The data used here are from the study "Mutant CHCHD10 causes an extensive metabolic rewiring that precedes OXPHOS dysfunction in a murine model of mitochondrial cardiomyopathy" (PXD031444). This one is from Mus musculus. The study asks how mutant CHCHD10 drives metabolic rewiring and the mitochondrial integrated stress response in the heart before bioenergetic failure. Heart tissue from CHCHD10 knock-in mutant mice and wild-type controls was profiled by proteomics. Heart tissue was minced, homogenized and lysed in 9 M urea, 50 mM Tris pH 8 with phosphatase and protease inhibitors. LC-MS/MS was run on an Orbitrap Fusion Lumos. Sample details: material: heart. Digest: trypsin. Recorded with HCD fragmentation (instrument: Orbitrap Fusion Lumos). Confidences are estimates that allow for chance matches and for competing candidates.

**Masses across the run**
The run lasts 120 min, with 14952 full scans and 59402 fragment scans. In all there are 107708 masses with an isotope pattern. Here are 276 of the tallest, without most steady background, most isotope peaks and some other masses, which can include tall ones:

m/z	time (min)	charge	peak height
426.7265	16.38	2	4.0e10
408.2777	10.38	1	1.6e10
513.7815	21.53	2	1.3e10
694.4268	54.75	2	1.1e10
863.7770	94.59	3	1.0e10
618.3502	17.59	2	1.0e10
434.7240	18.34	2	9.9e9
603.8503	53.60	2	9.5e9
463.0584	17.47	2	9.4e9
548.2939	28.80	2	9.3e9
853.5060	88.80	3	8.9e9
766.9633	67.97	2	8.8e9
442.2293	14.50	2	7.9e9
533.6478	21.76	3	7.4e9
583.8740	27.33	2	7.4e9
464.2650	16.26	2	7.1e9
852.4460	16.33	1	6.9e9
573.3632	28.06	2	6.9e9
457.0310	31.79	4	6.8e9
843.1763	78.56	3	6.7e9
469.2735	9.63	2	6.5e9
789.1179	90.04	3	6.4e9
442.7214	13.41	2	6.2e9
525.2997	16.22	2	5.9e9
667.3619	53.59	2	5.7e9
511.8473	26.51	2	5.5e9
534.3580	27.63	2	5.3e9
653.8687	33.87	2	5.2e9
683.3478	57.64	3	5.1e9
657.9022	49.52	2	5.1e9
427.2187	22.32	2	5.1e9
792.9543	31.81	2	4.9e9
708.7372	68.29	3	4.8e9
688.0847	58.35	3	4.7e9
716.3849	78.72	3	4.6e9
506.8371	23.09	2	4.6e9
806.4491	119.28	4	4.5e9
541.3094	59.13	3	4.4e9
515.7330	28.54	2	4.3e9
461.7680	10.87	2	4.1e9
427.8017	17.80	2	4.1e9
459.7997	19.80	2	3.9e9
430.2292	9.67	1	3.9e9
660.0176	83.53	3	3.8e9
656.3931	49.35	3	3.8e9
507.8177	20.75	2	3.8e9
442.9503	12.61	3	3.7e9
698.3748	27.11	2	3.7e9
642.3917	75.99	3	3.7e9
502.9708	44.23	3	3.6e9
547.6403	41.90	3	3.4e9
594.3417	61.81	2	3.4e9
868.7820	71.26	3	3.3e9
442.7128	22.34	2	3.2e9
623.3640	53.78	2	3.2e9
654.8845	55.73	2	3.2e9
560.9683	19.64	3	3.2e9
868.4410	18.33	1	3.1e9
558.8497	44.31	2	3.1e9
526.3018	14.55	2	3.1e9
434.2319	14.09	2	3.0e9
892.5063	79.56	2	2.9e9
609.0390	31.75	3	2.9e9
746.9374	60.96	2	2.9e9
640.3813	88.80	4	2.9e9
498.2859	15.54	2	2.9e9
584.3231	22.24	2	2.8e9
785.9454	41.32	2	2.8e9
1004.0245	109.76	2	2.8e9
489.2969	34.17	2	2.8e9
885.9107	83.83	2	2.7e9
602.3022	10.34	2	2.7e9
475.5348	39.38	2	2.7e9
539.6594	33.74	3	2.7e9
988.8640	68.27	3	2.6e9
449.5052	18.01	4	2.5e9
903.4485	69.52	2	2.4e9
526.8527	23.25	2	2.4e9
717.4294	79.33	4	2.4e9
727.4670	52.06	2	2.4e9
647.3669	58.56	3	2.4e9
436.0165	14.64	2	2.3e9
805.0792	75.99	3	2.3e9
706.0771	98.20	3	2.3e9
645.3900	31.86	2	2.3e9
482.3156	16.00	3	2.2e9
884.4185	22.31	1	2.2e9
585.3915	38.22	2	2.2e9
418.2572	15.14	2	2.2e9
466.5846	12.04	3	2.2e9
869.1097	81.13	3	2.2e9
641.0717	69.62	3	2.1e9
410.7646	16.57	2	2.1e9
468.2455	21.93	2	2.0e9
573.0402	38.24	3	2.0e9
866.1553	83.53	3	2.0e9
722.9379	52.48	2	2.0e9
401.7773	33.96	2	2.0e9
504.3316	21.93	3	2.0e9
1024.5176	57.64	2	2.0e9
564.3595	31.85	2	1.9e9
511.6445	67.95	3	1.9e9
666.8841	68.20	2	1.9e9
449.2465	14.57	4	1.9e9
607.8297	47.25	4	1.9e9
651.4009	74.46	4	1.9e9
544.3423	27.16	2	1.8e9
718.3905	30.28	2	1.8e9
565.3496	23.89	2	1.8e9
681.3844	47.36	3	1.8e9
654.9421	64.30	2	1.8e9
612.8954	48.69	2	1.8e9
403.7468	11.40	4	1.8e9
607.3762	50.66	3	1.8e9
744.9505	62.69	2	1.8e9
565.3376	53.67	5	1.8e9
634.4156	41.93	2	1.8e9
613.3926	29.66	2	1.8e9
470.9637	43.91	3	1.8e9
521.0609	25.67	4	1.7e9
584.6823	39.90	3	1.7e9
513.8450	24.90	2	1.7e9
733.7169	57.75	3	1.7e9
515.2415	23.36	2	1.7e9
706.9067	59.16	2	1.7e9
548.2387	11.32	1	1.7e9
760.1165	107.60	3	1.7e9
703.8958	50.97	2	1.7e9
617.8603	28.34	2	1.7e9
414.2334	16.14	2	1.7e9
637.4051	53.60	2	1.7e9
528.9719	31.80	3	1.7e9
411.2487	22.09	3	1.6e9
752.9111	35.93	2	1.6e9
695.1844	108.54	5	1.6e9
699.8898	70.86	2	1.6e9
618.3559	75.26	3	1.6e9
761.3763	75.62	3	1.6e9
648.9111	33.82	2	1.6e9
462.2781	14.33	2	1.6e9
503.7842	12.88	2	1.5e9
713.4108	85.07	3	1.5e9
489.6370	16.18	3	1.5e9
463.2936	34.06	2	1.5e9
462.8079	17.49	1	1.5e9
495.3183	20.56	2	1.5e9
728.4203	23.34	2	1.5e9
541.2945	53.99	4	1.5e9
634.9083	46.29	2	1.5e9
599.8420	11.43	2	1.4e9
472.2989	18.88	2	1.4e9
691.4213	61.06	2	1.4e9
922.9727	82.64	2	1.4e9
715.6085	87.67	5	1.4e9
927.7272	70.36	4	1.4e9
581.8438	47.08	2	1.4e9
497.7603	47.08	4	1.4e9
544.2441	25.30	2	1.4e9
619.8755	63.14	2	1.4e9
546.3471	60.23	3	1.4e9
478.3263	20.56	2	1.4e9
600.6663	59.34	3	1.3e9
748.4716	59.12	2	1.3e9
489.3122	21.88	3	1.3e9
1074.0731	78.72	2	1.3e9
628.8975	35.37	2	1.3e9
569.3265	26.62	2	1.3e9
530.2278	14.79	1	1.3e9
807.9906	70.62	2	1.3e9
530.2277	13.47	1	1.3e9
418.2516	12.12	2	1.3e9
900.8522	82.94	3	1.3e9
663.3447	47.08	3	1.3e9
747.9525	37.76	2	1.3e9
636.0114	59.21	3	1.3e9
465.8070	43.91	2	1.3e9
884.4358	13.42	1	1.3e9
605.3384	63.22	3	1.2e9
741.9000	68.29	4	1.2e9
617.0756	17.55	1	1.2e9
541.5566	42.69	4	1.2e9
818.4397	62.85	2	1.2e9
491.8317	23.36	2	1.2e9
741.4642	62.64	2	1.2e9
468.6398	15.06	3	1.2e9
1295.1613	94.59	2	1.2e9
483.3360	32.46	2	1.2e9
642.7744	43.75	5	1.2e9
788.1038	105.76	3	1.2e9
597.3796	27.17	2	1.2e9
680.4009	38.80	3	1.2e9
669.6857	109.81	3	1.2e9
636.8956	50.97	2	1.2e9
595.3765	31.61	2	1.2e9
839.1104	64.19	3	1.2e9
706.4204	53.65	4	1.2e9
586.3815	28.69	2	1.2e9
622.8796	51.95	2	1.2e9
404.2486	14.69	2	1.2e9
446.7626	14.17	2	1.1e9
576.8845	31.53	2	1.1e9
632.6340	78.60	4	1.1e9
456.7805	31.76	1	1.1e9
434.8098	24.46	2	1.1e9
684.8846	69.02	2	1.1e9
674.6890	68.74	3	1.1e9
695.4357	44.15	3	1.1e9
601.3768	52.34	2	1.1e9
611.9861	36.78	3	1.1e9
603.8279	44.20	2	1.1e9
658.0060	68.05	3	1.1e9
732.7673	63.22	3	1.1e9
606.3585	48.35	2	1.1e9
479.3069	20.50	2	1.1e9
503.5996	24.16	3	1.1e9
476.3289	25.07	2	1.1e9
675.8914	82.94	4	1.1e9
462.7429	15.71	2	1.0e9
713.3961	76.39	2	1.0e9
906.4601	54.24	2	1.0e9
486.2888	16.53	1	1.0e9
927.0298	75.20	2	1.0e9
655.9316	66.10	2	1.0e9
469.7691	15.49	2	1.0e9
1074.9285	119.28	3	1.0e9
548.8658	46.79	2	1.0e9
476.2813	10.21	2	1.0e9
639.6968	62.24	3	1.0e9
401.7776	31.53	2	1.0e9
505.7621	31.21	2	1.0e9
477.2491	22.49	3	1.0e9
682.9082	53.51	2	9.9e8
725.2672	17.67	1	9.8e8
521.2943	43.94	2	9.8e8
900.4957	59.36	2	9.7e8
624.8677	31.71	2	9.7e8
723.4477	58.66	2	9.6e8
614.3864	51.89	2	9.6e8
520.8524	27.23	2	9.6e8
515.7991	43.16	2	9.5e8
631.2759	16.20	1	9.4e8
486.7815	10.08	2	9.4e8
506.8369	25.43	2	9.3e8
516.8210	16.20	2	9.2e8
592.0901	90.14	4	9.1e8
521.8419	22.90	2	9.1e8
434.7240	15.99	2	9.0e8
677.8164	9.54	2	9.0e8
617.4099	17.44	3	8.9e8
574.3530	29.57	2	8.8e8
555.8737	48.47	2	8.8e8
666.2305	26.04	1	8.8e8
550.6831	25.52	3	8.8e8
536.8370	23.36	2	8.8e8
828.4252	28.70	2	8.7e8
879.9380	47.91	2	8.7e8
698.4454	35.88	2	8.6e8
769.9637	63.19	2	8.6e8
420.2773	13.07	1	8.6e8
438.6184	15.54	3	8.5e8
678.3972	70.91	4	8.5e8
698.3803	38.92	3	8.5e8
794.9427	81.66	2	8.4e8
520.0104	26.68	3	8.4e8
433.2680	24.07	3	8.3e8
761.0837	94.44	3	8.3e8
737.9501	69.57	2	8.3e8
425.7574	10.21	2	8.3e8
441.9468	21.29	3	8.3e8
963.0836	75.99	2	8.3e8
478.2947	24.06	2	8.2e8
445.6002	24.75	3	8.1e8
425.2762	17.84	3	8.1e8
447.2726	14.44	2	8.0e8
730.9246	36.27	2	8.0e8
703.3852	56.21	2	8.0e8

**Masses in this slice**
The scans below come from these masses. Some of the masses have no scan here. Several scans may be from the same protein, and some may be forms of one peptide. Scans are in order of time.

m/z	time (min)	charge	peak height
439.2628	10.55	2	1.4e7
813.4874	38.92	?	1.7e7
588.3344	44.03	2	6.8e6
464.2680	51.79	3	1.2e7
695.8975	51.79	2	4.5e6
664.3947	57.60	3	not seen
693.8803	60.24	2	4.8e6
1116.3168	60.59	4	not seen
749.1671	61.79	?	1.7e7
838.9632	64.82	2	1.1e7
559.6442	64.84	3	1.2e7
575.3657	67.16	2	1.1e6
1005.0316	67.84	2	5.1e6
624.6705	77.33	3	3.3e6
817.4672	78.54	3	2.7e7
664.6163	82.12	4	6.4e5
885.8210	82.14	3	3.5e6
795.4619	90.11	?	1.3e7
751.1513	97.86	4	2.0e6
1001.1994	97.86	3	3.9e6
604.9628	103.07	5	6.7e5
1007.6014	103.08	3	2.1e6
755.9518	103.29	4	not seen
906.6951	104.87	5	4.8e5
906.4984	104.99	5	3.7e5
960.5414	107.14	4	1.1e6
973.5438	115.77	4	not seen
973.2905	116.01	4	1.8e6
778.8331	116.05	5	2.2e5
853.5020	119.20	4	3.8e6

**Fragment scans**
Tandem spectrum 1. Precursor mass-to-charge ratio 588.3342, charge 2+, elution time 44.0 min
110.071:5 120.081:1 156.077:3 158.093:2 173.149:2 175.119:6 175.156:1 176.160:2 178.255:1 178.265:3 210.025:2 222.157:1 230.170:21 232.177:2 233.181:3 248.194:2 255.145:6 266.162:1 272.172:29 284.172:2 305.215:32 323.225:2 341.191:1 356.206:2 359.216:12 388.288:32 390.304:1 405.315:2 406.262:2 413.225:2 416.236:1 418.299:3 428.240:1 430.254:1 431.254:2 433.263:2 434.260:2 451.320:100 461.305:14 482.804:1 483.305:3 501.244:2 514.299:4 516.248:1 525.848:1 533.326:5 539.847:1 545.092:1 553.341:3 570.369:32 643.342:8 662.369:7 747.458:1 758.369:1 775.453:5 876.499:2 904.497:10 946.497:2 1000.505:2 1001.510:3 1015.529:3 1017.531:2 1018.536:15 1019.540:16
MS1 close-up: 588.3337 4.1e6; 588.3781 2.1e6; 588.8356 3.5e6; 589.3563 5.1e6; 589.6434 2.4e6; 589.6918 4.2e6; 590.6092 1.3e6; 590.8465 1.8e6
Best hit: (+304.21)-IDELEPR (prob. 99%)
Protein: Neutral alpha-glucosidase AB (Ganab, Q8BHN3)
Fragment matches:
m/z 305.22: intact tag
m/z 272.17: y2
m/z 904.50: b5
m/z 643.34: y5
m/z 662.37: b3
m/z 175.12: y1
m/z 255.15: y2-17
m/z 775.45: b4
m/z 533.33: b2
m/z 514.30: y4
m/z 418.30: b1
m/z 876.50: a5
m/z 158.09: y1-17
m/z 390.30: a1
m/z 758.37: y6
m/z 747.46: a4

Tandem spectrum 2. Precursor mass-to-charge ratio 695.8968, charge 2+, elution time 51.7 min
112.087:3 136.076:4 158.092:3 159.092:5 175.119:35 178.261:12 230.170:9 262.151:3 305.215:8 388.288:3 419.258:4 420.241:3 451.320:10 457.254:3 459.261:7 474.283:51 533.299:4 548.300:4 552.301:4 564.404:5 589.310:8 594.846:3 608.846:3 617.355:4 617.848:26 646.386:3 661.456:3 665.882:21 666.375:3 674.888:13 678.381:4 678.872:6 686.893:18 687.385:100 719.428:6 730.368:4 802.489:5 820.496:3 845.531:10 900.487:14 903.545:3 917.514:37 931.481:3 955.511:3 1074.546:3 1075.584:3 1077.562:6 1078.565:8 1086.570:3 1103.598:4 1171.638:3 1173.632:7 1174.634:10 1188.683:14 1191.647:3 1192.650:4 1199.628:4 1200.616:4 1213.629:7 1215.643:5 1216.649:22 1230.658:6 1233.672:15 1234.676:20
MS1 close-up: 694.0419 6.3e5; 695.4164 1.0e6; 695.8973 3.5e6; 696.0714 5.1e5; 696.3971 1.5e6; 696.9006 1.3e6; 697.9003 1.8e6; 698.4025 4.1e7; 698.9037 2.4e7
Best hit: (+304.21)-NNLRDWLR (prob. 99%)
Protein: Large ribosomal subunit protein eL22 (Rpl22, P67984) (or a close relative)
Fragment matches:
m/z 687.39: precursor-17^2+
m/z 474.28: y3
m/z 917.51: b5
m/z 175.12: y1
m/z 686.89: precursor-18^2+
m/z 900.49: b5-17
m/z 589.31: y4
m/z 305.22: intact tag
m/z 459.26: b5^2+
m/z 159.09: immonium W
m/z 802.49: b4
m/z 1103.60: b6
m/z 419.26: b1
m/z 552.30: b6^2+
m/z 533.30: b2
m/z 646.39: b3
m/z 608.85: b7^2+
m/z 457.25: y3-17
m/z 955.51: y7-17
m/z 1086.57: b6-17
m/z 158.09: y1-17
m/z 112.09: immonium R-17

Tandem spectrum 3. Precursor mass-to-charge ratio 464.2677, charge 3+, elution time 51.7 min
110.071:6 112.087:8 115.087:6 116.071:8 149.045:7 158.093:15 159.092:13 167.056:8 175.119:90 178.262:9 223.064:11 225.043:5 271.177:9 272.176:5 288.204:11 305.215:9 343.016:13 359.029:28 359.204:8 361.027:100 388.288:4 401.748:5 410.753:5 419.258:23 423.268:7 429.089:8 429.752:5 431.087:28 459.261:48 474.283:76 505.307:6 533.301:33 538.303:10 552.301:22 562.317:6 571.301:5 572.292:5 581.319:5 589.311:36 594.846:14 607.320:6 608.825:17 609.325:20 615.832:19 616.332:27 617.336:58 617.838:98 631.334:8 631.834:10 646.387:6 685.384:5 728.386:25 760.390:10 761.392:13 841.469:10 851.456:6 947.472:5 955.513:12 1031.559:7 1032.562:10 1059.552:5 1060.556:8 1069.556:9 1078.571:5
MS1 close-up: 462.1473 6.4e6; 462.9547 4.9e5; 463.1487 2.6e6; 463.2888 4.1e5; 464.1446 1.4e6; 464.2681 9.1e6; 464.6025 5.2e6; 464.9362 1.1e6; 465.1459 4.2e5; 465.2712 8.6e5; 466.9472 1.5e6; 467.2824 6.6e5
The same neutral mass as scan 2, at another charge and at about the same time. Recurring here: that scan's b1, b2, b3, b5^2+, b6^2+, y1, y3 and y4.
Best hit: (+304.21)-NNLRDWLR (prob. 99%)
Protein: Large ribosomal subunit protein eL22 (Rpl22, P67984) (or a close relative)
Fragment matches:
m/z 175.12: y1
m/z 474.28: y3
m/z 459.26: b5^2+
m/z 589.31: y4
m/z 533.30: b2
m/z 728.39: y5-17
m/z 419.26: b1
m/z 552.30: b6^2+
m/z 158.09: y1-17
m/z 159.09: immonium W
m/z 955.51: y7-17
m/z 288.20: y2
m/z 841.47: y6-17
m/z 305.22: intact tag
m/z 271.18: y2-17
m/z 112.09: immonium R-17
m/z 646.39: b3
m/z 505.31: a2
m/z 429.75: y6^2+
m/z 401.75: b4^2+
m/z 571.30: y4-18

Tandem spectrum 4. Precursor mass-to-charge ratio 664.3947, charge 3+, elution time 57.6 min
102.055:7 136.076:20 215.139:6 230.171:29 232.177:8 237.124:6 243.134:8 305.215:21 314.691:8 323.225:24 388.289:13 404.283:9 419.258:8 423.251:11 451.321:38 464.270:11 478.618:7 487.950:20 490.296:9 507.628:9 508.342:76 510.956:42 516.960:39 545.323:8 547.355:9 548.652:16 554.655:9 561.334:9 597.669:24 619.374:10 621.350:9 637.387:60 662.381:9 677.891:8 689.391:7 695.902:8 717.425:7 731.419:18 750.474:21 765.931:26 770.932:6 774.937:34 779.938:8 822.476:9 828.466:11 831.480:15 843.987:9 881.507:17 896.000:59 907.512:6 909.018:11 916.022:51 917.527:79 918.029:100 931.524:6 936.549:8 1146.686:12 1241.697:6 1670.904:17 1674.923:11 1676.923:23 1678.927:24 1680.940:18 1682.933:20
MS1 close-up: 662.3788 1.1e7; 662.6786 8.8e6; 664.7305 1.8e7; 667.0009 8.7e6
Best hit: (+304.21)-NAAQRPLGELWK(+304.21) (prob. 99%)
Protein: Thymidylate kinase (Dtymk, P97930)
Fragment matches:
m/z 451.32: y1
m/z 305.22: intact tag
m/z 1146.69: y7
m/z 423.25: b5^2+
m/z 828.47: b5-17
m/z 561.33: b3
m/z 490.30: b2
m/z 621.35: b9^2+
m/z 419.26: b1
m/z 677.89: b10^2+
m/z 936.55: y5
m/z 102.06: immonium E
m/z 689.39: b4
m/z 770.93: b11^2+
m/z 1241.70: b9

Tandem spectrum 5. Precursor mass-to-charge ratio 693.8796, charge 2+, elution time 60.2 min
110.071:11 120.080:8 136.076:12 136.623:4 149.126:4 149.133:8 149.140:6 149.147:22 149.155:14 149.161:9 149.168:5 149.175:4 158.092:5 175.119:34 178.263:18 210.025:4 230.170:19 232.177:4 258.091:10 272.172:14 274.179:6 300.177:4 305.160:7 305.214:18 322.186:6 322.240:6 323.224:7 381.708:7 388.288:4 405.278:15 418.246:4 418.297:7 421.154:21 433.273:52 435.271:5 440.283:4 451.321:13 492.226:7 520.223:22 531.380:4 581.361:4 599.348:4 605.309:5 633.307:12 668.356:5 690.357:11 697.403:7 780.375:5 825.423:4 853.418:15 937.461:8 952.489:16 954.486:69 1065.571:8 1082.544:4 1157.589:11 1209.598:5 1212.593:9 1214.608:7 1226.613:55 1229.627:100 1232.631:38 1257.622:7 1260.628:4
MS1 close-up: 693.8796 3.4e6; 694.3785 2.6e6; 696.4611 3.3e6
Best hit: (+304.21)-QPC(+57.02)YVLFR (prob. 99%)
Protein: Twinfilin-1 (Twf1, Q91YR1)
Fragment matches:
m/z 954.49: y7
m/z 433.27: b1
m/z 175.12: y1
m/z 520.22: int(PC(+57.02)YV)
m/z 421.15: int(PC(+57.02)Y)
m/z 305.21: intact tag
m/z 952.49: b5
m/z 405.28: a1
m/z 853.42: b4
m/z 136.08: immonium Y
m/z 633.31: int(PC(+57.02)YVL)
m/z 690.36: b3
m/z 120.08: immonium F
m/z 937.46: y7-17
m/z 1065.57: b6
m/z 305.16: y2-17
m/z 697.40: y5
m/z 322.19: y2
m/z 158.09: y1-17
m/z 780.38: int(PC(+57.02)YVLF)
m/z 435.27: y3
m/z 825.42: a4
m/z 418.25: y3-17

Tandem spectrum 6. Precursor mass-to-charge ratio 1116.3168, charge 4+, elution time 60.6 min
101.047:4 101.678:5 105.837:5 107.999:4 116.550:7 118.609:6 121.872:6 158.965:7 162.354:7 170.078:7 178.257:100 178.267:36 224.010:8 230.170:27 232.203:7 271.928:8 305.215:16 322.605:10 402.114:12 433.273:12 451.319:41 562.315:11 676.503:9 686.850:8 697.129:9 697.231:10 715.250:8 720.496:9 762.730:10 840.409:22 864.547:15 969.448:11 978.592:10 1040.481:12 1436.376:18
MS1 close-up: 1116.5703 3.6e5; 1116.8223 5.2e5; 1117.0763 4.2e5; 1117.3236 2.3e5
Best hit: unknown

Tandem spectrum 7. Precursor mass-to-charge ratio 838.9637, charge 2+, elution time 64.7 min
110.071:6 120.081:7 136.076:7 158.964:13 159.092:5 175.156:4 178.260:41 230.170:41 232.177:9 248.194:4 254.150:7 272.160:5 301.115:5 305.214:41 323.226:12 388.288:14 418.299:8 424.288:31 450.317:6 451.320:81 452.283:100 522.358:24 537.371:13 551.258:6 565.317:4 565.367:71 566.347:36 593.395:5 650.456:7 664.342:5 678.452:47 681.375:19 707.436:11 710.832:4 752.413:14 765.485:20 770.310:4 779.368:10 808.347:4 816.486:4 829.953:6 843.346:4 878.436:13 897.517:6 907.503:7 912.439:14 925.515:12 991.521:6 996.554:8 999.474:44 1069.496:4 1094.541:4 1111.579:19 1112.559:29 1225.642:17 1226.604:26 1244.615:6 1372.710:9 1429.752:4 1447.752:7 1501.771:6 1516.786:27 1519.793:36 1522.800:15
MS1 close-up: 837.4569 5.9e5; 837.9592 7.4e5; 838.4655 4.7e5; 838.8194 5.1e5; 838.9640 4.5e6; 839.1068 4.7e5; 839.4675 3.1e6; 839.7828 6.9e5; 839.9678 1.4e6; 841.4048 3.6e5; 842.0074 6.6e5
Best hit: (+304.21)-FILSC(+57.02)ADDK(+304.21) (prob. 99%)
Protein: Platelet-activating factor acetylhydrolase IB subunit beta (Pafah1b1, P63005)
Fragment matches:
m/z 452.28: b1
m/z 451.32: y1
m/z 565.37: b2
m/z 678.45: b3
m/z 999.47: y6
m/z 305.21: intact tag
m/z 566.35: y2
m/z 424.29: a1
m/z 1112.56: y7
m/z 1226.60: b8
m/z 765.49: b4
m/z 681.38: y3
m/z 1111.58: b7
m/z 1225.64: y8
m/z 912.44: y5
m/z 752.41: y4
m/z 537.37: a2
m/z 925.52: b5
m/z 996.55: b6
m/z 120.08: immonium F
m/z 650.46: a3
m/z 907.50: b5-18
m/z 897.52: a5
m/z 829.95: precursor-18^2+
m/z 664.34: y3-17
m/z 1094.54: y7-18

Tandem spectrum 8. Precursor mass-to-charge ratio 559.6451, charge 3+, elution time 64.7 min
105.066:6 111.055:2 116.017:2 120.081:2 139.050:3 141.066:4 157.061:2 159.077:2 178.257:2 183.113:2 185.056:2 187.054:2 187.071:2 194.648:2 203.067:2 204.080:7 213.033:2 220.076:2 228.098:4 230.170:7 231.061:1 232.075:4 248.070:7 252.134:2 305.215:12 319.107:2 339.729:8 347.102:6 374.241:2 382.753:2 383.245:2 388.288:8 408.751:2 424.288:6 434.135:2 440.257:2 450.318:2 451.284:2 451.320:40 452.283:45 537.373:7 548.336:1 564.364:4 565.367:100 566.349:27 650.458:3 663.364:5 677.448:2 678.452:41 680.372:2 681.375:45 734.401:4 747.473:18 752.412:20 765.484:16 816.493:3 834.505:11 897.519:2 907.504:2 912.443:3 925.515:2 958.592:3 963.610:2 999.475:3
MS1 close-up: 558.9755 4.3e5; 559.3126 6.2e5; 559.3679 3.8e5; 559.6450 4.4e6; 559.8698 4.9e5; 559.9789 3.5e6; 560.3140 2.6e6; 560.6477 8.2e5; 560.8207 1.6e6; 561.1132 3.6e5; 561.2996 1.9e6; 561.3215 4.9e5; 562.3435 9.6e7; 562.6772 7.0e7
The same neutral mass as scan 7, in a different charge state and at about the same time. The peaks in common include scan 7's b4, b5, y1, y2, y3, y4, y5 and y6.
Best hit: (+304.21)-FILSC(+57.02)ADDK(+304.21) (prob. 99%)
Protein: Platelet-activating factor acetylhydrolase IB subunit beta (Pafah1b1, P63005)
Fragment matches:
m/z 565.37: b2
m/z 452.28: b1
m/z 681.38: y3
m/z 678.45: b3
m/z 451.32: y1
m/z 566.35: y2
m/z 752.41: y4
m/z 747.47: b4-18
m/z 765.48: b4
m/z 305.22: intact tag
m/z 248.07: int(SC(+57.02))
m/z 204.08: int(C(+57.02)A-28)
m/z 537.37: a2
m/z 424.29: a1
m/z 347.10: int(C(+57.02)AD)
m/z 663.36: y3-18
m/z 232.08: int(C(+57.02)A)
m/z 734.40: y4-18
m/z 650.46: a3
m/z 912.44: y5
m/z 999.48: y6
m/z 187.07: int(AD)
m/z 925.52: b5
m/z 434.14: int(SC(+57.02)AD)
m/z 120.08: immonium F
m/z 220.08: int(SC(+57.02)-28)
m/z 159.08: int(AD-28)
m/z 203.07: int(DD-28)
m/z 897.52: a5
m/z 907.50: b5-18
m/z 319.11: int(SC(+57.02)A)
m/z 548.34: y2-18
m/z 231.06: int(DD)

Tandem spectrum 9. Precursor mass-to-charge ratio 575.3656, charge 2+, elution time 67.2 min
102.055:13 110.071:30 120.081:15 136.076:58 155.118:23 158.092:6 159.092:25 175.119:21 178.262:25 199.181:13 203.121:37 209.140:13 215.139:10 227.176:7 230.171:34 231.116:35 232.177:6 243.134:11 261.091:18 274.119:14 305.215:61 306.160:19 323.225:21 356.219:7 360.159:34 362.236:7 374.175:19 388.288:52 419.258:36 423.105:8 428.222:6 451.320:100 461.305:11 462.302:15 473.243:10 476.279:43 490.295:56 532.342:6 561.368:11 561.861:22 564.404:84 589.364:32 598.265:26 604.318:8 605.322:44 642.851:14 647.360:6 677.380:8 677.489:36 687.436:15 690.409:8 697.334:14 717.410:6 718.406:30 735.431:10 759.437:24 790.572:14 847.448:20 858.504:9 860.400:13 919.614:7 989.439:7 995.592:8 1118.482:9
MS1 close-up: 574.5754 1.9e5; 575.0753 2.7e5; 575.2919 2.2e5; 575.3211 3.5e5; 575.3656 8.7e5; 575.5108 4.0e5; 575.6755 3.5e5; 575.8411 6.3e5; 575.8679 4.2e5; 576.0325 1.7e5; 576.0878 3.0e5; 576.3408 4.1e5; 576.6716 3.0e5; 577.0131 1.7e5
Best hit: VMELLLK(+304.21) (prob. 95%)
Protein: Ankyrin-1 (Ank1, Q02357) (or a close relative)
Fragment matches:
m/z 451.32: y1
m/z 564.40: y2
m/z 305.22: intact tag
m/z 203.12: a2
m/z 677.49: y3
m/z 231.12: b2
m/z 360.16: b3
m/z 374.18: int(MEL)
m/z 790.57: y4
m/z 102.06: immonium E
m/z 473.24: b4
m/z 356.22: int(ELL)
m/z 919.61: y5

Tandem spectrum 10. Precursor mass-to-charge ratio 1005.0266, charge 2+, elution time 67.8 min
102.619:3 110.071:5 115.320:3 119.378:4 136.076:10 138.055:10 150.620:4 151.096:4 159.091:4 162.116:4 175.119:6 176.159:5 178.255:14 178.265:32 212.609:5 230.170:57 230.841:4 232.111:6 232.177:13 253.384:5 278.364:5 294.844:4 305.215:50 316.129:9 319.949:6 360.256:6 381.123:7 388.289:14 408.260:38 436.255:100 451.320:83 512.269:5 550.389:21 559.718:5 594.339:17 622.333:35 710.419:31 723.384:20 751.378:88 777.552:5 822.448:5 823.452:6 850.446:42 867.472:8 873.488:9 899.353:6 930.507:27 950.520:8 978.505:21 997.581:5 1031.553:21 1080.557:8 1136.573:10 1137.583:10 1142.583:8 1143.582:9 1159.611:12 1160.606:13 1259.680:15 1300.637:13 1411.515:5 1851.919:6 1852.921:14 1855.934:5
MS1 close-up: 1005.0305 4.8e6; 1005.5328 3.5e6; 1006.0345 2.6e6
Best hit: (+304.21)-MWEVQTGYC(+57.02)VK(+304.21) (prob. 99%)
Protein: Platelet-activating factor acetylhydrolase IB subunit beta (Pafah1b1, P63005)
Fragment matches:
m/z 436.26: b1
m/z 751.38: b3
m/z 451.32: y1
m/z 305.22: intact tag
m/z 850.45: b4
m/z 408.26: a1
m/z 622.33: b2
m/z 710.42: y3
m/z 930.51: y5
m/z 978.51: b5
m/z 1031.55: y6
m/z 550.39: y2
m/z 723.38: a3
m/z 594.34: a2
m/z 1160.61: y7 13C
m/z 1159.61: y7
m/z 136.08: immonium Y
m/z 1137.58: b7 13C
m/z 1136.57: b7
m/z 873.49: y4
m/z 316.13: int(WE)
m/z 1143.58: y7-17 13C
m/z 1142.58: y7-17
m/z 381.12: int(GYC(+57.02))
m/z 822.45: a4
m/z 159.09: immonium W

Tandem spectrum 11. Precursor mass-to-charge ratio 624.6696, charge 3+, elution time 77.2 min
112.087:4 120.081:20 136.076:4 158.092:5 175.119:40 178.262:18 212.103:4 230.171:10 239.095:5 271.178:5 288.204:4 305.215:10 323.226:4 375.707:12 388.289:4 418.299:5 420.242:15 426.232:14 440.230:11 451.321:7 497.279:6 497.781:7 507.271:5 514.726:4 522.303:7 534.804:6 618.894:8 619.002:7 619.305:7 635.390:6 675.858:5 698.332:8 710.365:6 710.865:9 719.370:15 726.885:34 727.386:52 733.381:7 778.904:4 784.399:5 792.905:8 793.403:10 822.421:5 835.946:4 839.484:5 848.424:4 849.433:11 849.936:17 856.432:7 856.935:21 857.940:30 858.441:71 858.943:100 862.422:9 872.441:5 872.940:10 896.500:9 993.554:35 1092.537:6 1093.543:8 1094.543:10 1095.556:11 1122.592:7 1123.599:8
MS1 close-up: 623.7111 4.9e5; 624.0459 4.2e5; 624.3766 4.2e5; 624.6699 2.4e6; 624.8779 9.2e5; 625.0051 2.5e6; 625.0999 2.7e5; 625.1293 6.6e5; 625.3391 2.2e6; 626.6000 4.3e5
Best hit: (+304.21)-DSSREPGGFLSFLR (prob. 99%)
Protein: Ankyrin-1 (Ank1, Q02357)
Fragment matches:
m/z 727.39: y13^2+ 13C
m/z 175.12: y1
m/z 993.55: y9
m/z 726.89: y13^2+
m/z 120.08: immonium F
m/z 719.37: b11^2+
m/z 420.24: b1
m/z 375.71: b4^2+
m/z 440.23: b5^2+
m/z 793.40: b12^2+ 13C
m/z 305.22: intact tag
m/z 710.87: b11-17^2+
m/z 896.50: y8
m/z 862.42: b5-17
m/z 1123.60: y10 13C
m/z 792.91: b12^2+
m/z 522.30: y4
m/z 619.00: precursor-17^3+
m/z 1122.59: y10
m/z 619.31: b9^2+
m/z 733.38: b4-17
m/z 497.78: y9^2+ 13C
m/z 635.39: y5
m/z 497.28: y9^2+
m/z 710.37: b11-18^2+
m/z 271.18: y2-17
m/z 675.86: b10^2+
m/z 839.48: y7
m/z 784.40: b12-17^2+
m/z 507.27: b2
m/z 158.09: y1-17
m/z 112.09: immonium R-17
m/z 212.10: int(PGG)
m/z 288.20: y2

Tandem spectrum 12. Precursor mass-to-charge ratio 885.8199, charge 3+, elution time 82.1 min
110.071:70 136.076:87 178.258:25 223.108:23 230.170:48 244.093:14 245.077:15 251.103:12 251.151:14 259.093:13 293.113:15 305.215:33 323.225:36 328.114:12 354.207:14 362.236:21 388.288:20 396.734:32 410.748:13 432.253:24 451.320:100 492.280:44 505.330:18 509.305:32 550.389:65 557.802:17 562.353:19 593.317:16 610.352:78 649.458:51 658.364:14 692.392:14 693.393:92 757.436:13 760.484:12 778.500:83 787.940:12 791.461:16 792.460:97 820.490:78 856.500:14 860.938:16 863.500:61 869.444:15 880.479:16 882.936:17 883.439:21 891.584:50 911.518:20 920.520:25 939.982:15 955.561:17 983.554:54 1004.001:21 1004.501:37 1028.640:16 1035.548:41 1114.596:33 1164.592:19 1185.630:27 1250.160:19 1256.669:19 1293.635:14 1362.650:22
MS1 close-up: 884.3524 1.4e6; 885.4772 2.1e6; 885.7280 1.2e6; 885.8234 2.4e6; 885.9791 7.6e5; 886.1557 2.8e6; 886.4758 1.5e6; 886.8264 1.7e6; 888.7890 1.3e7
Best hit: (+304.21)-GFTPLYMAAQENHLEVVK(+304.21) (prob. 99%)
Protein: Ankyrin-1 (Ank1, Q02357)
Fragment matches:
m/z 451.32: y1
m/z 136.08: immonium Y
m/z 778.50: y4
m/z 820.49: b5
m/z 610.35: b3
m/z 110.07: immonium H
m/z 550.39: y2
m/z 983.55: b6
m/z 649.46: y3
m/z 891.58: y5
m/z 1004.50: b15^2+ 13C
m/z 305.22: intact tag
m/z 1114.60: b7
m/z 509.31: b2
m/z 1185.63: b8
m/z 883.44: b13^2+ 13C
m/z 362.24: b1
m/z 1004.00: b15^2+
m/z 1256.67: b9
m/z 882.94: b13^2+
m/z 955.56: a6
m/z 1028.64: y6
m/z 251.15: int(HL)
m/z 244.09: int(EN)
m/z 760.48: y4-18

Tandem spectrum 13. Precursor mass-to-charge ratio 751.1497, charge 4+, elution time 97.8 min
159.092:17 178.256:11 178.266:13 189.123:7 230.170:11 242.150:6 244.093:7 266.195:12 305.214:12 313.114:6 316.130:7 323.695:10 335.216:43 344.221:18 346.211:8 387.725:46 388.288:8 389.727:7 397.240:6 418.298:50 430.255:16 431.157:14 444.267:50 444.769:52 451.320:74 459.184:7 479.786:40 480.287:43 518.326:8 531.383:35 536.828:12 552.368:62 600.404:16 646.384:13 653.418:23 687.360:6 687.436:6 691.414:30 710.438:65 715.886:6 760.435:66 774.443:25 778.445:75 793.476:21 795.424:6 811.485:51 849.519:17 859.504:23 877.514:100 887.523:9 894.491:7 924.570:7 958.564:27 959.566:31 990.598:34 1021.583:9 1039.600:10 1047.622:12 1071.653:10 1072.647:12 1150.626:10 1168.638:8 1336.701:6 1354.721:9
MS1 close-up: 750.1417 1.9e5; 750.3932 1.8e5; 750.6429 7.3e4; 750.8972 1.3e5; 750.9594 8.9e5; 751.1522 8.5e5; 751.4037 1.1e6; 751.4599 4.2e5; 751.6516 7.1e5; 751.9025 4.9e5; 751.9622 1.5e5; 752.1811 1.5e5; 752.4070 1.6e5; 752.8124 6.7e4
Best hit: (+304.21)-LLC(+57.02)SVIGGTDQAQWEDITGTTK(+304.21) (prob. 99%)
Protein: Ankyrin-1 (Ank1, Q02357)
Fragment matches:
m/z 877.51: b5
m/z 778.45: b4
m/z 451.32: y1
m/z 760.44: b4-18
m/z 710.44: y4
m/z 552.37: y2
m/z 811.49: y5
m/z 418.30: b1
m/z 531.38: b2
m/z 990.60: b6
m/z 691.41: b3
m/z 653.42: y3
m/z 859.50: b5-18
m/z 793.48: y5-18
m/z 849.52: a5
m/z 159.09: immonium W
m/z 431.16: int(WED)
m/z 1047.62: b7
m/z 305.21: intact tag
m/z 1039.60: y7
m/z 1150.63: y8-18
m/z 1354.72: y9
m/z 1021.58: y7-18
m/z 1168.64: y8
m/z 244.09: int(DQ)
m/z 924.57: y6
m/z 316.13: int(WE)
m/z 397.24: y5-18^2+
m/z 1336.70: y9-18

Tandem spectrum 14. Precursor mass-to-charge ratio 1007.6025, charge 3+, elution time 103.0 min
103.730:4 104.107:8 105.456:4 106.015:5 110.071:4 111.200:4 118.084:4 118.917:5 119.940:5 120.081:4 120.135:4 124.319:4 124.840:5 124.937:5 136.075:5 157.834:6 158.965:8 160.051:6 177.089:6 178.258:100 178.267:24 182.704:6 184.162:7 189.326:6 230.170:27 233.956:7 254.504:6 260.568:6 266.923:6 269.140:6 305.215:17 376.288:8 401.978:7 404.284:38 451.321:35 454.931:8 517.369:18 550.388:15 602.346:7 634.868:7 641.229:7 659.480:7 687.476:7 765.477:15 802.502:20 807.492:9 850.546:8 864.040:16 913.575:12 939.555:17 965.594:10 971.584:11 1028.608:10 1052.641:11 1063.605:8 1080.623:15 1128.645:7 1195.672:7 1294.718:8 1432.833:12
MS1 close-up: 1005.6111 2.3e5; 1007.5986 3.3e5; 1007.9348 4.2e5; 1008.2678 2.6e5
Best hit: (+304.21)-VIGIDHIK(+304.21)ELVDDSITNVK(+304.21) (prob. 99%)
Protein: Protein-L-isoaspartate(D-aspartate) O-methyltransferase (Pcmt1, P23506)
Fragment matches:
m/z 404.28: b1
m/z 451.32: y1
m/z 802.50: b5
m/z 517.37: b2
m/z 939.56: b6
m/z 305.22: intact tag
m/z 864.04: b10^2+
m/z 1080.62: y7
m/z 765.48: y4
m/z 550.39: y2
m/z 913.58: b11^2+
m/z 1052.64: b7
m/z 1028.61: b13^2+
m/z 965.59: y6
m/z 807.49: b9^2+
m/z 1063.61: y7-17
m/z 376.29: a1
m/z 1294.72: y9
m/z 687.48: b4
m/z 659.48: a4
m/z 1128.65: b15^2+
m/z 110.07: immonium H

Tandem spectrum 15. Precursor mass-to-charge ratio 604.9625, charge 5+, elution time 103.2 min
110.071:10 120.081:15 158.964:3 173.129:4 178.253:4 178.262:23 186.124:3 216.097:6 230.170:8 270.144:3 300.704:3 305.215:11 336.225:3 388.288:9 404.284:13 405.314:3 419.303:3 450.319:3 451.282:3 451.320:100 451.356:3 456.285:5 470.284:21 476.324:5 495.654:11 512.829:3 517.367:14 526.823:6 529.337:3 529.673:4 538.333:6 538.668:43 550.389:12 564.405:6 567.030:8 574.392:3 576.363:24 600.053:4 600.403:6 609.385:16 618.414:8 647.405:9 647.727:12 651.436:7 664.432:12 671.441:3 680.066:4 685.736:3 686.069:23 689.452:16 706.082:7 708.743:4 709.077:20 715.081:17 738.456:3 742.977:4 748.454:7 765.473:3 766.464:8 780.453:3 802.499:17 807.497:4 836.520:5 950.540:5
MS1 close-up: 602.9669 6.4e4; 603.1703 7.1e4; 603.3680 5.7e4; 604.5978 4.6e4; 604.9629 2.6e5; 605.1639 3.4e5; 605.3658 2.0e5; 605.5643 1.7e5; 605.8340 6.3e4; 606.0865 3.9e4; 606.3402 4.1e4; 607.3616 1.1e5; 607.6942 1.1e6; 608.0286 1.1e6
The same neutral mass as scan 14, in a different charge state and at about the same time. Recurring here: that scan's b1, b2, b5, b9^2+, y1, y2 and y4.
Best hit: (+304.21)-VIGIDHIK(+304.21)ELVDDSITNVK(+304.21) (prob. 99%)
Protein: Protein-L-isoaspartate(D-aspartate) O-methyltransferase (Pcmt1, P23506)
Fragment matches:
m/z 451.32: y1
m/z 538.67: b9^3+
m/z 576.36: b10^3+
m/z 686.07: b13^3+
m/z 470.28: b6^2+
m/z 802.50: b5
m/z 715.08: b14^3+
m/z 609.39: b11^3+
m/z 517.37: b2
m/z 404.28: b1
m/z 550.39: y2
m/z 664.43: y3
m/z 647.73: b12^3+
m/z 495.65: b8^3+
m/z 305.22: intact tag
m/z 110.07: immonium H
m/z 647.41: y3-17
m/z 748.45: y4-17
m/z 216.10: int(TN)
m/z 526.82: b7^2+
m/z 742.98: b8^2+
m/z 807.50: b9^2+
m/z 574.39: b3
m/z 765.47: y4

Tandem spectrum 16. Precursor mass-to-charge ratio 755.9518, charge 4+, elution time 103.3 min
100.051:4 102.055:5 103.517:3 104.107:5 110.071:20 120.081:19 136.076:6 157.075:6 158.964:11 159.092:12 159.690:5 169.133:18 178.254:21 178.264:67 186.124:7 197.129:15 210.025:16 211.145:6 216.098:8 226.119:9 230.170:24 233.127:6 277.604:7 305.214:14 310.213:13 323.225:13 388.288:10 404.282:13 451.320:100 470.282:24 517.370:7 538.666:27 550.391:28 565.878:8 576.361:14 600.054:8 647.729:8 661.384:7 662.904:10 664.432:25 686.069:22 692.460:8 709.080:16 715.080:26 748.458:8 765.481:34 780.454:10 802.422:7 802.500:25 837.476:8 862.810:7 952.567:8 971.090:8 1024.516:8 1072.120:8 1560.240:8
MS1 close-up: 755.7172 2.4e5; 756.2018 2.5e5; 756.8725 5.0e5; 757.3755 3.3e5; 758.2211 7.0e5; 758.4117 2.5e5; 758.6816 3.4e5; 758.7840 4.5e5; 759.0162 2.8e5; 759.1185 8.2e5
The same neutral mass as scan 15, in a different charge state and at about the same time. The peaks in common include scan 15's b10^3+, b12^3+, b13^3+, b14^3+, y1, y2, y3 and y4.
Best hit: (+304.21)-VIGIDHIK(+304.21)ELVDDSITNVK(+304.21) (prob. 99%)
Protein: Protein-L-isoaspartate(D-aspartate) O-methyltransferase (Pcmt1, P23506)
Fragment matches:
m/z 451.32: y1
m/z 765.48: y4
m/z 550.39: y2
m/z 538.67: b9^3+
m/z 715.08: b14^3+
m/z 664.43: y3
m/z 802.50: b5
m/z 470.28: b6^2+
m/z 686.07: b13^3+
m/z 110.07: immonium H
m/z 305.21: intact tag
m/z 576.36: b10^3+
m/z 404.28: b1
m/z 748.46: y4-17
m/z 1072.12: b14^2+
m/z 971.09: b12^2+
m/z 647.73: b12^3+
m/z 216.10: int(TN)
m/z 517.37: b2
m/z 102.06: immonium E

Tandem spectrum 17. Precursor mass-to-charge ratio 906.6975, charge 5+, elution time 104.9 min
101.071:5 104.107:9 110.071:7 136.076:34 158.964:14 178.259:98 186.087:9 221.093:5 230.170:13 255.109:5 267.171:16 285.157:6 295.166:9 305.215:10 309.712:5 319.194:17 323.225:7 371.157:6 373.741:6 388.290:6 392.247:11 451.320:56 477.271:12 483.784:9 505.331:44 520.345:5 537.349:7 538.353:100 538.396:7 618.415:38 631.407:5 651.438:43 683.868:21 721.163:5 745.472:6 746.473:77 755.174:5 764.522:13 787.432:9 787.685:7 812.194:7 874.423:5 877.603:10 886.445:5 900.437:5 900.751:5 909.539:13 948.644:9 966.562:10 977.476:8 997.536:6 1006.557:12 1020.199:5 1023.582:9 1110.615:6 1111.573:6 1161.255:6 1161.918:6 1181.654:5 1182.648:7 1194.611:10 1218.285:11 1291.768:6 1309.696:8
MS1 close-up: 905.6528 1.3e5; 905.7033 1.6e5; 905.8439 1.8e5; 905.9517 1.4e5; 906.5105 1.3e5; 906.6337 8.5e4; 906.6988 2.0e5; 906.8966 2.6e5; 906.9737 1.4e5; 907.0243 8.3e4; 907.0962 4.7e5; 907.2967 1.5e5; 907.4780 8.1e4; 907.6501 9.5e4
Best hit: (+304.21)-SLLQYGGSANAESVQGVTPLHLAAQEGHTEMVALLLSK(+304.21) selected as M+1 (prob. 90%)
Protein: Ankyrin-1 (Ank1, Q02357)
Fragment matches:
m/z 538.35: y2
m/z 746.47: b4
m/z 451.32: y1
m/z 505.33: b2
m/z 651.44: y3
m/z 618.42: b3
m/z 136.08: immonium Y
m/z 764.52: y4
m/z 909.54: b5
m/z 1006.56: b7-17
m/z 392.25: b1
m/z 966.56: b6
m/z 305.22: intact tag
m/z 877.60: y5
m/z 1023.58: b7
m/z 948.64: y6
m/z 186.09: int(AN)
m/z 110.07: immonium H
m/z 1182.65: b9 13C
m/z 285.16: int(VQG)
m/z 1110.62: b8
m/z 1161.26: b31^3+
m/z 221.09: int(YG)
m/z 1181.65: b9
m/z 520.35: y2-18
m/z 101.07: immonium Q

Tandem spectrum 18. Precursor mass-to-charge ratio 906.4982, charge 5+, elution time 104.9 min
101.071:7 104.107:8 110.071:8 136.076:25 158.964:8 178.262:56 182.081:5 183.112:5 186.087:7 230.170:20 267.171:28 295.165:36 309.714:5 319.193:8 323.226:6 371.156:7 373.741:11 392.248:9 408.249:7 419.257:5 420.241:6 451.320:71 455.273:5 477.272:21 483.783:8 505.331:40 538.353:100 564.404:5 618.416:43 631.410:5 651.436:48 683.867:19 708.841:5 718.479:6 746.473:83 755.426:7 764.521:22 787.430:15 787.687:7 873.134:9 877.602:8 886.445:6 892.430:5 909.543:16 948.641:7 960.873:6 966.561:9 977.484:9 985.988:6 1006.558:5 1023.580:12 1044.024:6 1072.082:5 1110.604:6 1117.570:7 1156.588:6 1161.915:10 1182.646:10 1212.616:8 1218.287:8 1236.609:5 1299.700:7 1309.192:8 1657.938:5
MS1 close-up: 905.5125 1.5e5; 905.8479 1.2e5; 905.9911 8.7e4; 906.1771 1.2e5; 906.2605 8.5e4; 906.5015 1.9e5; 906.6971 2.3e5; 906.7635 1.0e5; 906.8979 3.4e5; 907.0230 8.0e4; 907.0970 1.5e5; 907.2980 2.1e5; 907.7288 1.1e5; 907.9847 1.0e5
Best hit: (+304.21)-SLLQYGGSANAESVQGVTPLHLAAQEGHTEMVALLLSK(+304.21) (prob. 90%)
Protein: Ankyrin-1 (Ank1, Q02357)
Fragment matches:
m/z 538.35: y2
m/z 746.47: b4
m/z 451.32: y1
m/z 651.44: y3
m/z 618.42: b3
m/z 505.33: b2
m/z 136.08: immonium Y
m/z 764.52: y4
m/z 909.54: b5
m/z 1023.58: b7
m/z 966.56: b6
m/z 392.25: b1
m/z 110.07: immonium H
m/z 877.60: y5
m/z 1299.70: b23^2+
m/z 948.64: y6
m/z 186.09: int(AN)
m/z 101.07: immonium Q
m/z 1117.57: b30^3+
m/z 718.48: a4
m/z 1110.60: b8
m/z 1006.56: b7-17

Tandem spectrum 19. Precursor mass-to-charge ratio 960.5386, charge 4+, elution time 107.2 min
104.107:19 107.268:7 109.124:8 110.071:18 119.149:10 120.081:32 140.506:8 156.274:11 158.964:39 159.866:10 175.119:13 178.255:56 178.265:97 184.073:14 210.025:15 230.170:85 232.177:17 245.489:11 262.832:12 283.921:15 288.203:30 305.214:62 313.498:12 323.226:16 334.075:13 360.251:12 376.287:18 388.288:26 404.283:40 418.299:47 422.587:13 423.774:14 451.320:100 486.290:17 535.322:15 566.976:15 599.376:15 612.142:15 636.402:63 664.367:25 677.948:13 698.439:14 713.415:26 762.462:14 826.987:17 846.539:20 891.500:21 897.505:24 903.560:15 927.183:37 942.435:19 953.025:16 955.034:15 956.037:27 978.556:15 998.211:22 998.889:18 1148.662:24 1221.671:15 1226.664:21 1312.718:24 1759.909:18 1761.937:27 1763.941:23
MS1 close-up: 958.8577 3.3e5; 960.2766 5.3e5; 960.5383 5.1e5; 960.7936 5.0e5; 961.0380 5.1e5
Best hit: (+304.21)-VMELESK(+304.21)LNEAK(+304.21)EEFTSGGPLGQK(+304.21) selected as M+1 (prob. 90%) / (+304.21)-VMELESK(+304.21)LN(+0.98)EAK(+304.21)EEFTSGGPLGQK(+304.21) (prob. 10%)
Protein: Platelet-activating factor acetylhydrolase IB subunit beta (Pafah1b1, P63005)
Fragment matches for the first candidate:
m/z 451.32: y1
m/z 636.40: y3
m/z 305.21: intact tag
m/z 404.28: b1
m/z 120.08: immonium F
m/z 956.04: precursor-17^4+
m/z 713.42: b7^2+
m/z 664.37: b3
m/z 1148.66: y9
m/z 897.51: b15^3+
m/z 998.21: b19^3+
m/z 891.50: b10^2+
m/z 846.54: y5
m/z 376.29: a1
m/z 826.99: b9^2+
m/z 903.56: y6
m/z 535.32: b2
m/z 762.46: b12^3+
m/z 423.77: y5^2+

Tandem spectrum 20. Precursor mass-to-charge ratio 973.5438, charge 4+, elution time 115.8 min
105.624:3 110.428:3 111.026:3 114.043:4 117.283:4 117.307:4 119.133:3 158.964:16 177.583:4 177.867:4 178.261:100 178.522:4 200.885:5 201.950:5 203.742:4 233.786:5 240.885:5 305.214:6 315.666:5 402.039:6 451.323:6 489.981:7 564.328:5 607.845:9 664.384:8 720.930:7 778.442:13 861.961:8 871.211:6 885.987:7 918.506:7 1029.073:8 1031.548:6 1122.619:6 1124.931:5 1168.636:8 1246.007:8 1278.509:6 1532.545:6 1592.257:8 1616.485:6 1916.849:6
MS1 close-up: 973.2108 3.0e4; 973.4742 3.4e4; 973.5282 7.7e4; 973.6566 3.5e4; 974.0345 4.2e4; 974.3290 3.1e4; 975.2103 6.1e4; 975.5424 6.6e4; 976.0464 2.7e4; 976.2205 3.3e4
Best hit: (+304.21)-IRVENPNSLLDQSTALLTLWVDREGENAK(+304.21) selected as M+1 (prob. 75%) / (+304.21)-IRVENPNSLLDQSTALLTLWVDREGEN(+0.98)AK(+304.21) (prob. 15%)
Protein: Ankyrin-1 (Ank1, Q02357)
Fragment matches for the first candidate:
m/z 778.44: b11^2+
m/z 607.85: b8^2+
m/z 664.38: b9^2+
m/z 885.99: b13^2+
m/z 720.93: b10^2+
m/z 305.21: intact tag
m/z 451.32: y1
m/z 564.33: b7^2+

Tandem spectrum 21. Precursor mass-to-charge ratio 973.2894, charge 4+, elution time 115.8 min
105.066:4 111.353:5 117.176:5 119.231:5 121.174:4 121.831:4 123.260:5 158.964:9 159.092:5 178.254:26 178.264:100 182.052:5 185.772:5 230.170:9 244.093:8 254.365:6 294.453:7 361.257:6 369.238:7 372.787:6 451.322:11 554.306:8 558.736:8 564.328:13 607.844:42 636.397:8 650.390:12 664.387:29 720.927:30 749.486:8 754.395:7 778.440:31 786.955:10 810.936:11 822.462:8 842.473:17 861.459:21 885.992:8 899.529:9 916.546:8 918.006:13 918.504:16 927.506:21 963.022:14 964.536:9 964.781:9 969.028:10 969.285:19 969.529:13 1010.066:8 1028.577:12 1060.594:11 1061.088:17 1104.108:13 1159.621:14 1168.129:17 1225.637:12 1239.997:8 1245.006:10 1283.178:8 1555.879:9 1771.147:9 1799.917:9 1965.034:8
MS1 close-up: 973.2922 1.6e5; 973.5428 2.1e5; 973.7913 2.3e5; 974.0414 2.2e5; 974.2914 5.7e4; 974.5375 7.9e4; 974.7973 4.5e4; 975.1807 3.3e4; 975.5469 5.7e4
Best hit: (+304.21)-IRVENPNSLLDQSTALLTLWVDREGENAK(+304.21) (prob. 99%)
Protein: Ankyrin-1 (Ank1, Q02357)
Fragment matches:
m/z 607.84: b8^2+
m/z 778.44: b11^2+
m/z 720.93: b10^2+
m/z 664.39: b9^2+
m/z 927.51: b14-18^2+
m/z 861.46: y12^2+
m/z 969.29: precursor-17^4+ 13C
m/z 842.47: b12^2+
m/z 1061.09: y16^2+ 13C
m/z 1168.13: y18^2+
m/z 918.50: y13^2+ 13C
m/z 963.02: b15-18^2+
m/z 1159.62: y18-17^2+
m/z 1104.11: y17^2+
m/z 969.53: precursor-17^4+ 13C2
m/z 918.01: y13^2+
m/z 564.33: b7^2+
m/z 1225.64: y19^2+
m/z 1028.58: b16^2+
m/z 810.94: y11^2+
m/z 1060.59: y16^2+
m/z 451.32: y1
m/z 969.03: precursor-17^4+
m/z 899.53: b5-17
m/z 1555.88: b11
m/z 885.99: b13^2+
m/z 1010.07: y15^2+
m/z 636.40: y3
m/z 916.55: b5
m/z 554.31: y7^2+
m/z 822.46: y5
m/z 244.09: int(EN)
m/z 754.40: y10^2+
m/z 159.09: immonium W

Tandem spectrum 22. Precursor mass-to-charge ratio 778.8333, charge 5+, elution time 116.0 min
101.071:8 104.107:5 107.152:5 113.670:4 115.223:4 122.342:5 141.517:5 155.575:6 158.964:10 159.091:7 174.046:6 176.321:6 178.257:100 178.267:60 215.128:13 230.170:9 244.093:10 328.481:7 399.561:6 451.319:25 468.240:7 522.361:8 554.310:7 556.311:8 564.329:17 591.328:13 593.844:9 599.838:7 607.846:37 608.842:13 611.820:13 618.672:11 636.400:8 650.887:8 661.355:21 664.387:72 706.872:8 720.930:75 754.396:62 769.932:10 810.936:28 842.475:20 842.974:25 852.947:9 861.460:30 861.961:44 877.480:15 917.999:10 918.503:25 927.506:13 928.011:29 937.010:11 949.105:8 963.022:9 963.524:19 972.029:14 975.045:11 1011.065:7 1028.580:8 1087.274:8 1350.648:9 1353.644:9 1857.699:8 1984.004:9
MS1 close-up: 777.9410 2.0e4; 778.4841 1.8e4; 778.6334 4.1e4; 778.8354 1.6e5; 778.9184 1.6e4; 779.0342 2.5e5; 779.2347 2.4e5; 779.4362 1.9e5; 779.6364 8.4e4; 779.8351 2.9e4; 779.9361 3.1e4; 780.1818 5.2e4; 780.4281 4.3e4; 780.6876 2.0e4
The same neutral mass as scan 21, in a different charge state and at about the same time. The peaks in common include that scan's b16^2+, y1, y3, y7^2+, y10^2+, y11^2+, y12^2+ and y13^2+.
Best hit: (+304.21)-IRVENPNSLLDQSTALLTLWVDREGENAK(+304.21) (prob. 99%)
Protein: Ankyrin-1 (Ank1, Q02357)
Fragment matches:
m/z 720.93: b10^2+
m/z 664.39: b9^2+
m/z 754.40: y10^2+
m/z 861.96: y12^2+ 13C
m/z 607.85: b8^2+
m/z 861.46: y12^2+
m/z 810.94: y11^2+
m/z 842.97: b12^2+ 13C
m/z 451.32: y1
m/z 661.36: y9^2+
m/z 842.48: b12^2+
m/z 963.52: b15-17^2+
m/z 564.33: b7^2+
m/z 877.48: b13-17^2+
m/z 972.03: b15^2+
m/z 611.82: y8^2+
m/z 927.51: b14-18^2+
m/z 918.00: y13^2+
m/z 769.93: b11-17^2+
m/z 244.09: int(EN)
m/z 852.95: y12-17^2+
m/z 963.02: b15-18^2+
m/z 636.40: y3
m/z 101.07: immonium Q
m/z 1028.58: b16^2+
m/z 522.36: y2
m/z 554.31: y7^2+
m/z 159.09: immonium W

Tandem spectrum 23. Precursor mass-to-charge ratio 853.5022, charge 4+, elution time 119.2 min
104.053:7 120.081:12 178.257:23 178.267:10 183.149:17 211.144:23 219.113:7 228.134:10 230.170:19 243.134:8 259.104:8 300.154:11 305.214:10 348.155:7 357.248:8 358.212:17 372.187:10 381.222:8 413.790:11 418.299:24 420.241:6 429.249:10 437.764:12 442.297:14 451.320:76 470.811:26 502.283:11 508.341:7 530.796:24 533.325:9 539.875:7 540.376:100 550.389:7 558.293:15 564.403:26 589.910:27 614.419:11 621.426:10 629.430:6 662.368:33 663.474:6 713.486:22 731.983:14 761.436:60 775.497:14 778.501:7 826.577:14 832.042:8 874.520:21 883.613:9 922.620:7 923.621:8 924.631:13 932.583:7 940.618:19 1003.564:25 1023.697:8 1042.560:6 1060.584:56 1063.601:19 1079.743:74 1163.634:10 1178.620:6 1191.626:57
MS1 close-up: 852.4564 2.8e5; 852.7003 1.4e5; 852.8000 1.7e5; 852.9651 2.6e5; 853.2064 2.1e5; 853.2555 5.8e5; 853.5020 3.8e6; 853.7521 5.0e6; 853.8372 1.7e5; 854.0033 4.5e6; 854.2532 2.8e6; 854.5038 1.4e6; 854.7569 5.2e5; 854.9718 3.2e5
Best hit: (+304.21)-DIEVLEGMPLFAELSGNLVPVK(+304.21)K(+304.21) (prob. 99%)
Protein: Ankyrin-1 (Ank1, Q02357)
Fragment matches:
m/z 540.38: y4^2+
m/z 451.32: y1
m/z 1079.74: y4
m/z 761.44: b4
m/z 1191.63: b8
m/z 1060.58: b7
m/z 662.37: b3
m/z 589.91: y5^2+
m/z 1003.56: b6
m/z 211.14: int(PL)
m/z 874.52: b5
m/z 358.21: int(PLF)
m/z 183.15: int(PL-28)
m/z 558.29: int(PLFAE)
m/z 731.98: y8^2+
m/z 775.50: y9^2+
m/z 120.08: immonium F
m/z 300.15: int(LEG)
m/z 1163.63: a8
m/z 429.25: int(PLFA)
m/z 228.13: int(NL)
m/z 305.21: intact tag
m/z 372.19: int(LSGN)
m/z 533.33: b2
m/z 243.13: int(IE)
m/z 832.04: y10^2+
m/z 259.10: int(SGN)
m/z 348.16: int(FAE)
m/z 219.11: int(FA)
m/z 104.05: immonium M
m/z 629.43: int(PVK(+304.21))
m/z 420.24: b1

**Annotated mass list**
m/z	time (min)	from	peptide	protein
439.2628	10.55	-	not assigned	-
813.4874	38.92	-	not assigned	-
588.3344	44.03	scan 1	(+304.21)-IDELEPR	Ganab
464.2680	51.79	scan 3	(+304.21)-NNLRDWLR	Rpl22 (or a close relative)
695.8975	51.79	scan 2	(+304.21)-NNLRDWLR	Rpl22 (or a close relative)
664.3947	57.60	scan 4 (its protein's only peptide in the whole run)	(+304.21)-NAAQRPLGELWK(+304.21)	Dtymk (rests on one peptide)
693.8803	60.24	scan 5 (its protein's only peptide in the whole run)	(+304.21)-QPC(+57.02)YVLFR	Twf1 (rests on one peptide)
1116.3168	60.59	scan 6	not assigned	-
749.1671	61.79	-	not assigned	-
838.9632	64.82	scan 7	(+304.21)-FILSC(+57.02)ADDK(+304.21)	Pafah1b1
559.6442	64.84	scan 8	(+304.21)-FILSC(+57.02)ADDK(+304.21)	Pafah1b1
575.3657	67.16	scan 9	VMELLLK(+304.21)	Ank1 (or a close relative)
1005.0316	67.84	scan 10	(+304.21)-MWEVQTGYC(+57.02)VK(+304.21)	Pafah1b1
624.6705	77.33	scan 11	(+304.21)-DSSREPGGFLSFLR	Ank1
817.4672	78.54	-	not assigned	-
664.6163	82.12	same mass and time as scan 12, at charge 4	(+304.21)-GFTPLYMAAQENHLEVVK(+304.21)	Ank1
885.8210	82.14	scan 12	(+304.21)-GFTPLYMAAQENHLEVVK(+304.21)	Ank1
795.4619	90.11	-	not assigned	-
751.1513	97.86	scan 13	(+304.21)-LLC(+57.02)SVIGGTDQAQWEDITGTTK(+304.21)	Ank1
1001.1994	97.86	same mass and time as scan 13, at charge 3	(+304.21)-LLC(+57.02)SVIGGTDQAQWEDITGTTK(+304.21)	Ank1
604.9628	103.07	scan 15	(+304.21)-VIGIDHIK(+304.21)ELVDDSITNVK(+304.21)	Pcmt1
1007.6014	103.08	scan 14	(+304.21)-VIGIDHIK(+304.21)ELVDDSITNVK(+304.21)	Pcmt1
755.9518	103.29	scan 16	(+304.21)-VIGIDHIK(+304.21)ELVDDSITNVK(+304.21)	Pcmt1
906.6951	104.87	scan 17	(+304.21)-SLLQYGGSANAESVQGVTPLHLAAQEGHTEMVALLLSK(+304.21) selected as M+1	Ank1
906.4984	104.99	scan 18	(+304.21)-SLLQYGGSANAESVQGVTPLHLAAQEGHTEMVALLLSK(+304.21)	Ank1
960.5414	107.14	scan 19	(+304.21)-VMELESK(+304.21)LNEAK(+304.21)EEFTSGGPLGQK(+304.21) selected as M+1	Pafah1b1
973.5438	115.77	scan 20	(+304.21)-IRVENPNSLLDQSTALLTLWVDREGENAK(+304.21) selected as M+1 (uncertain)	Ank1
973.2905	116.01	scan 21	(+304.21)-IRVENPNSLLDQSTALLTLWVDREGENAK(+304.21)	Ank1
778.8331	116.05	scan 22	(+304.21)-IRVENPNSLLDQSTALLTLWVDREGENAK(+304.21)	Ank1
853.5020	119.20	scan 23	(+304.21)-DIEVLEGMPLFAELSGNLVPVK(+304.21)K(+304.21)	Ank1

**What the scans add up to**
- Scans 7, 8, 10 and 19: 3 peptides of Platelet-activating factor acetylhydrolase IB subunit beta (Pafah1b1, P63005). These scans cover residues 65-88, 218-228 and 352-360 of its 410 residues.
- Scans 9, 11, 12, 13, 17, 18, 20, 21, 22 and 23: 7 peptides of Ankyrin-1 (Ank1, Q02357). These scans cover residues 107-124, 382-388, 616-653, 1168-1189, 1280-1302, 1327-1340 and 1431-1459 of its 1862 residues. 1 of the peptides could also come from a close relative.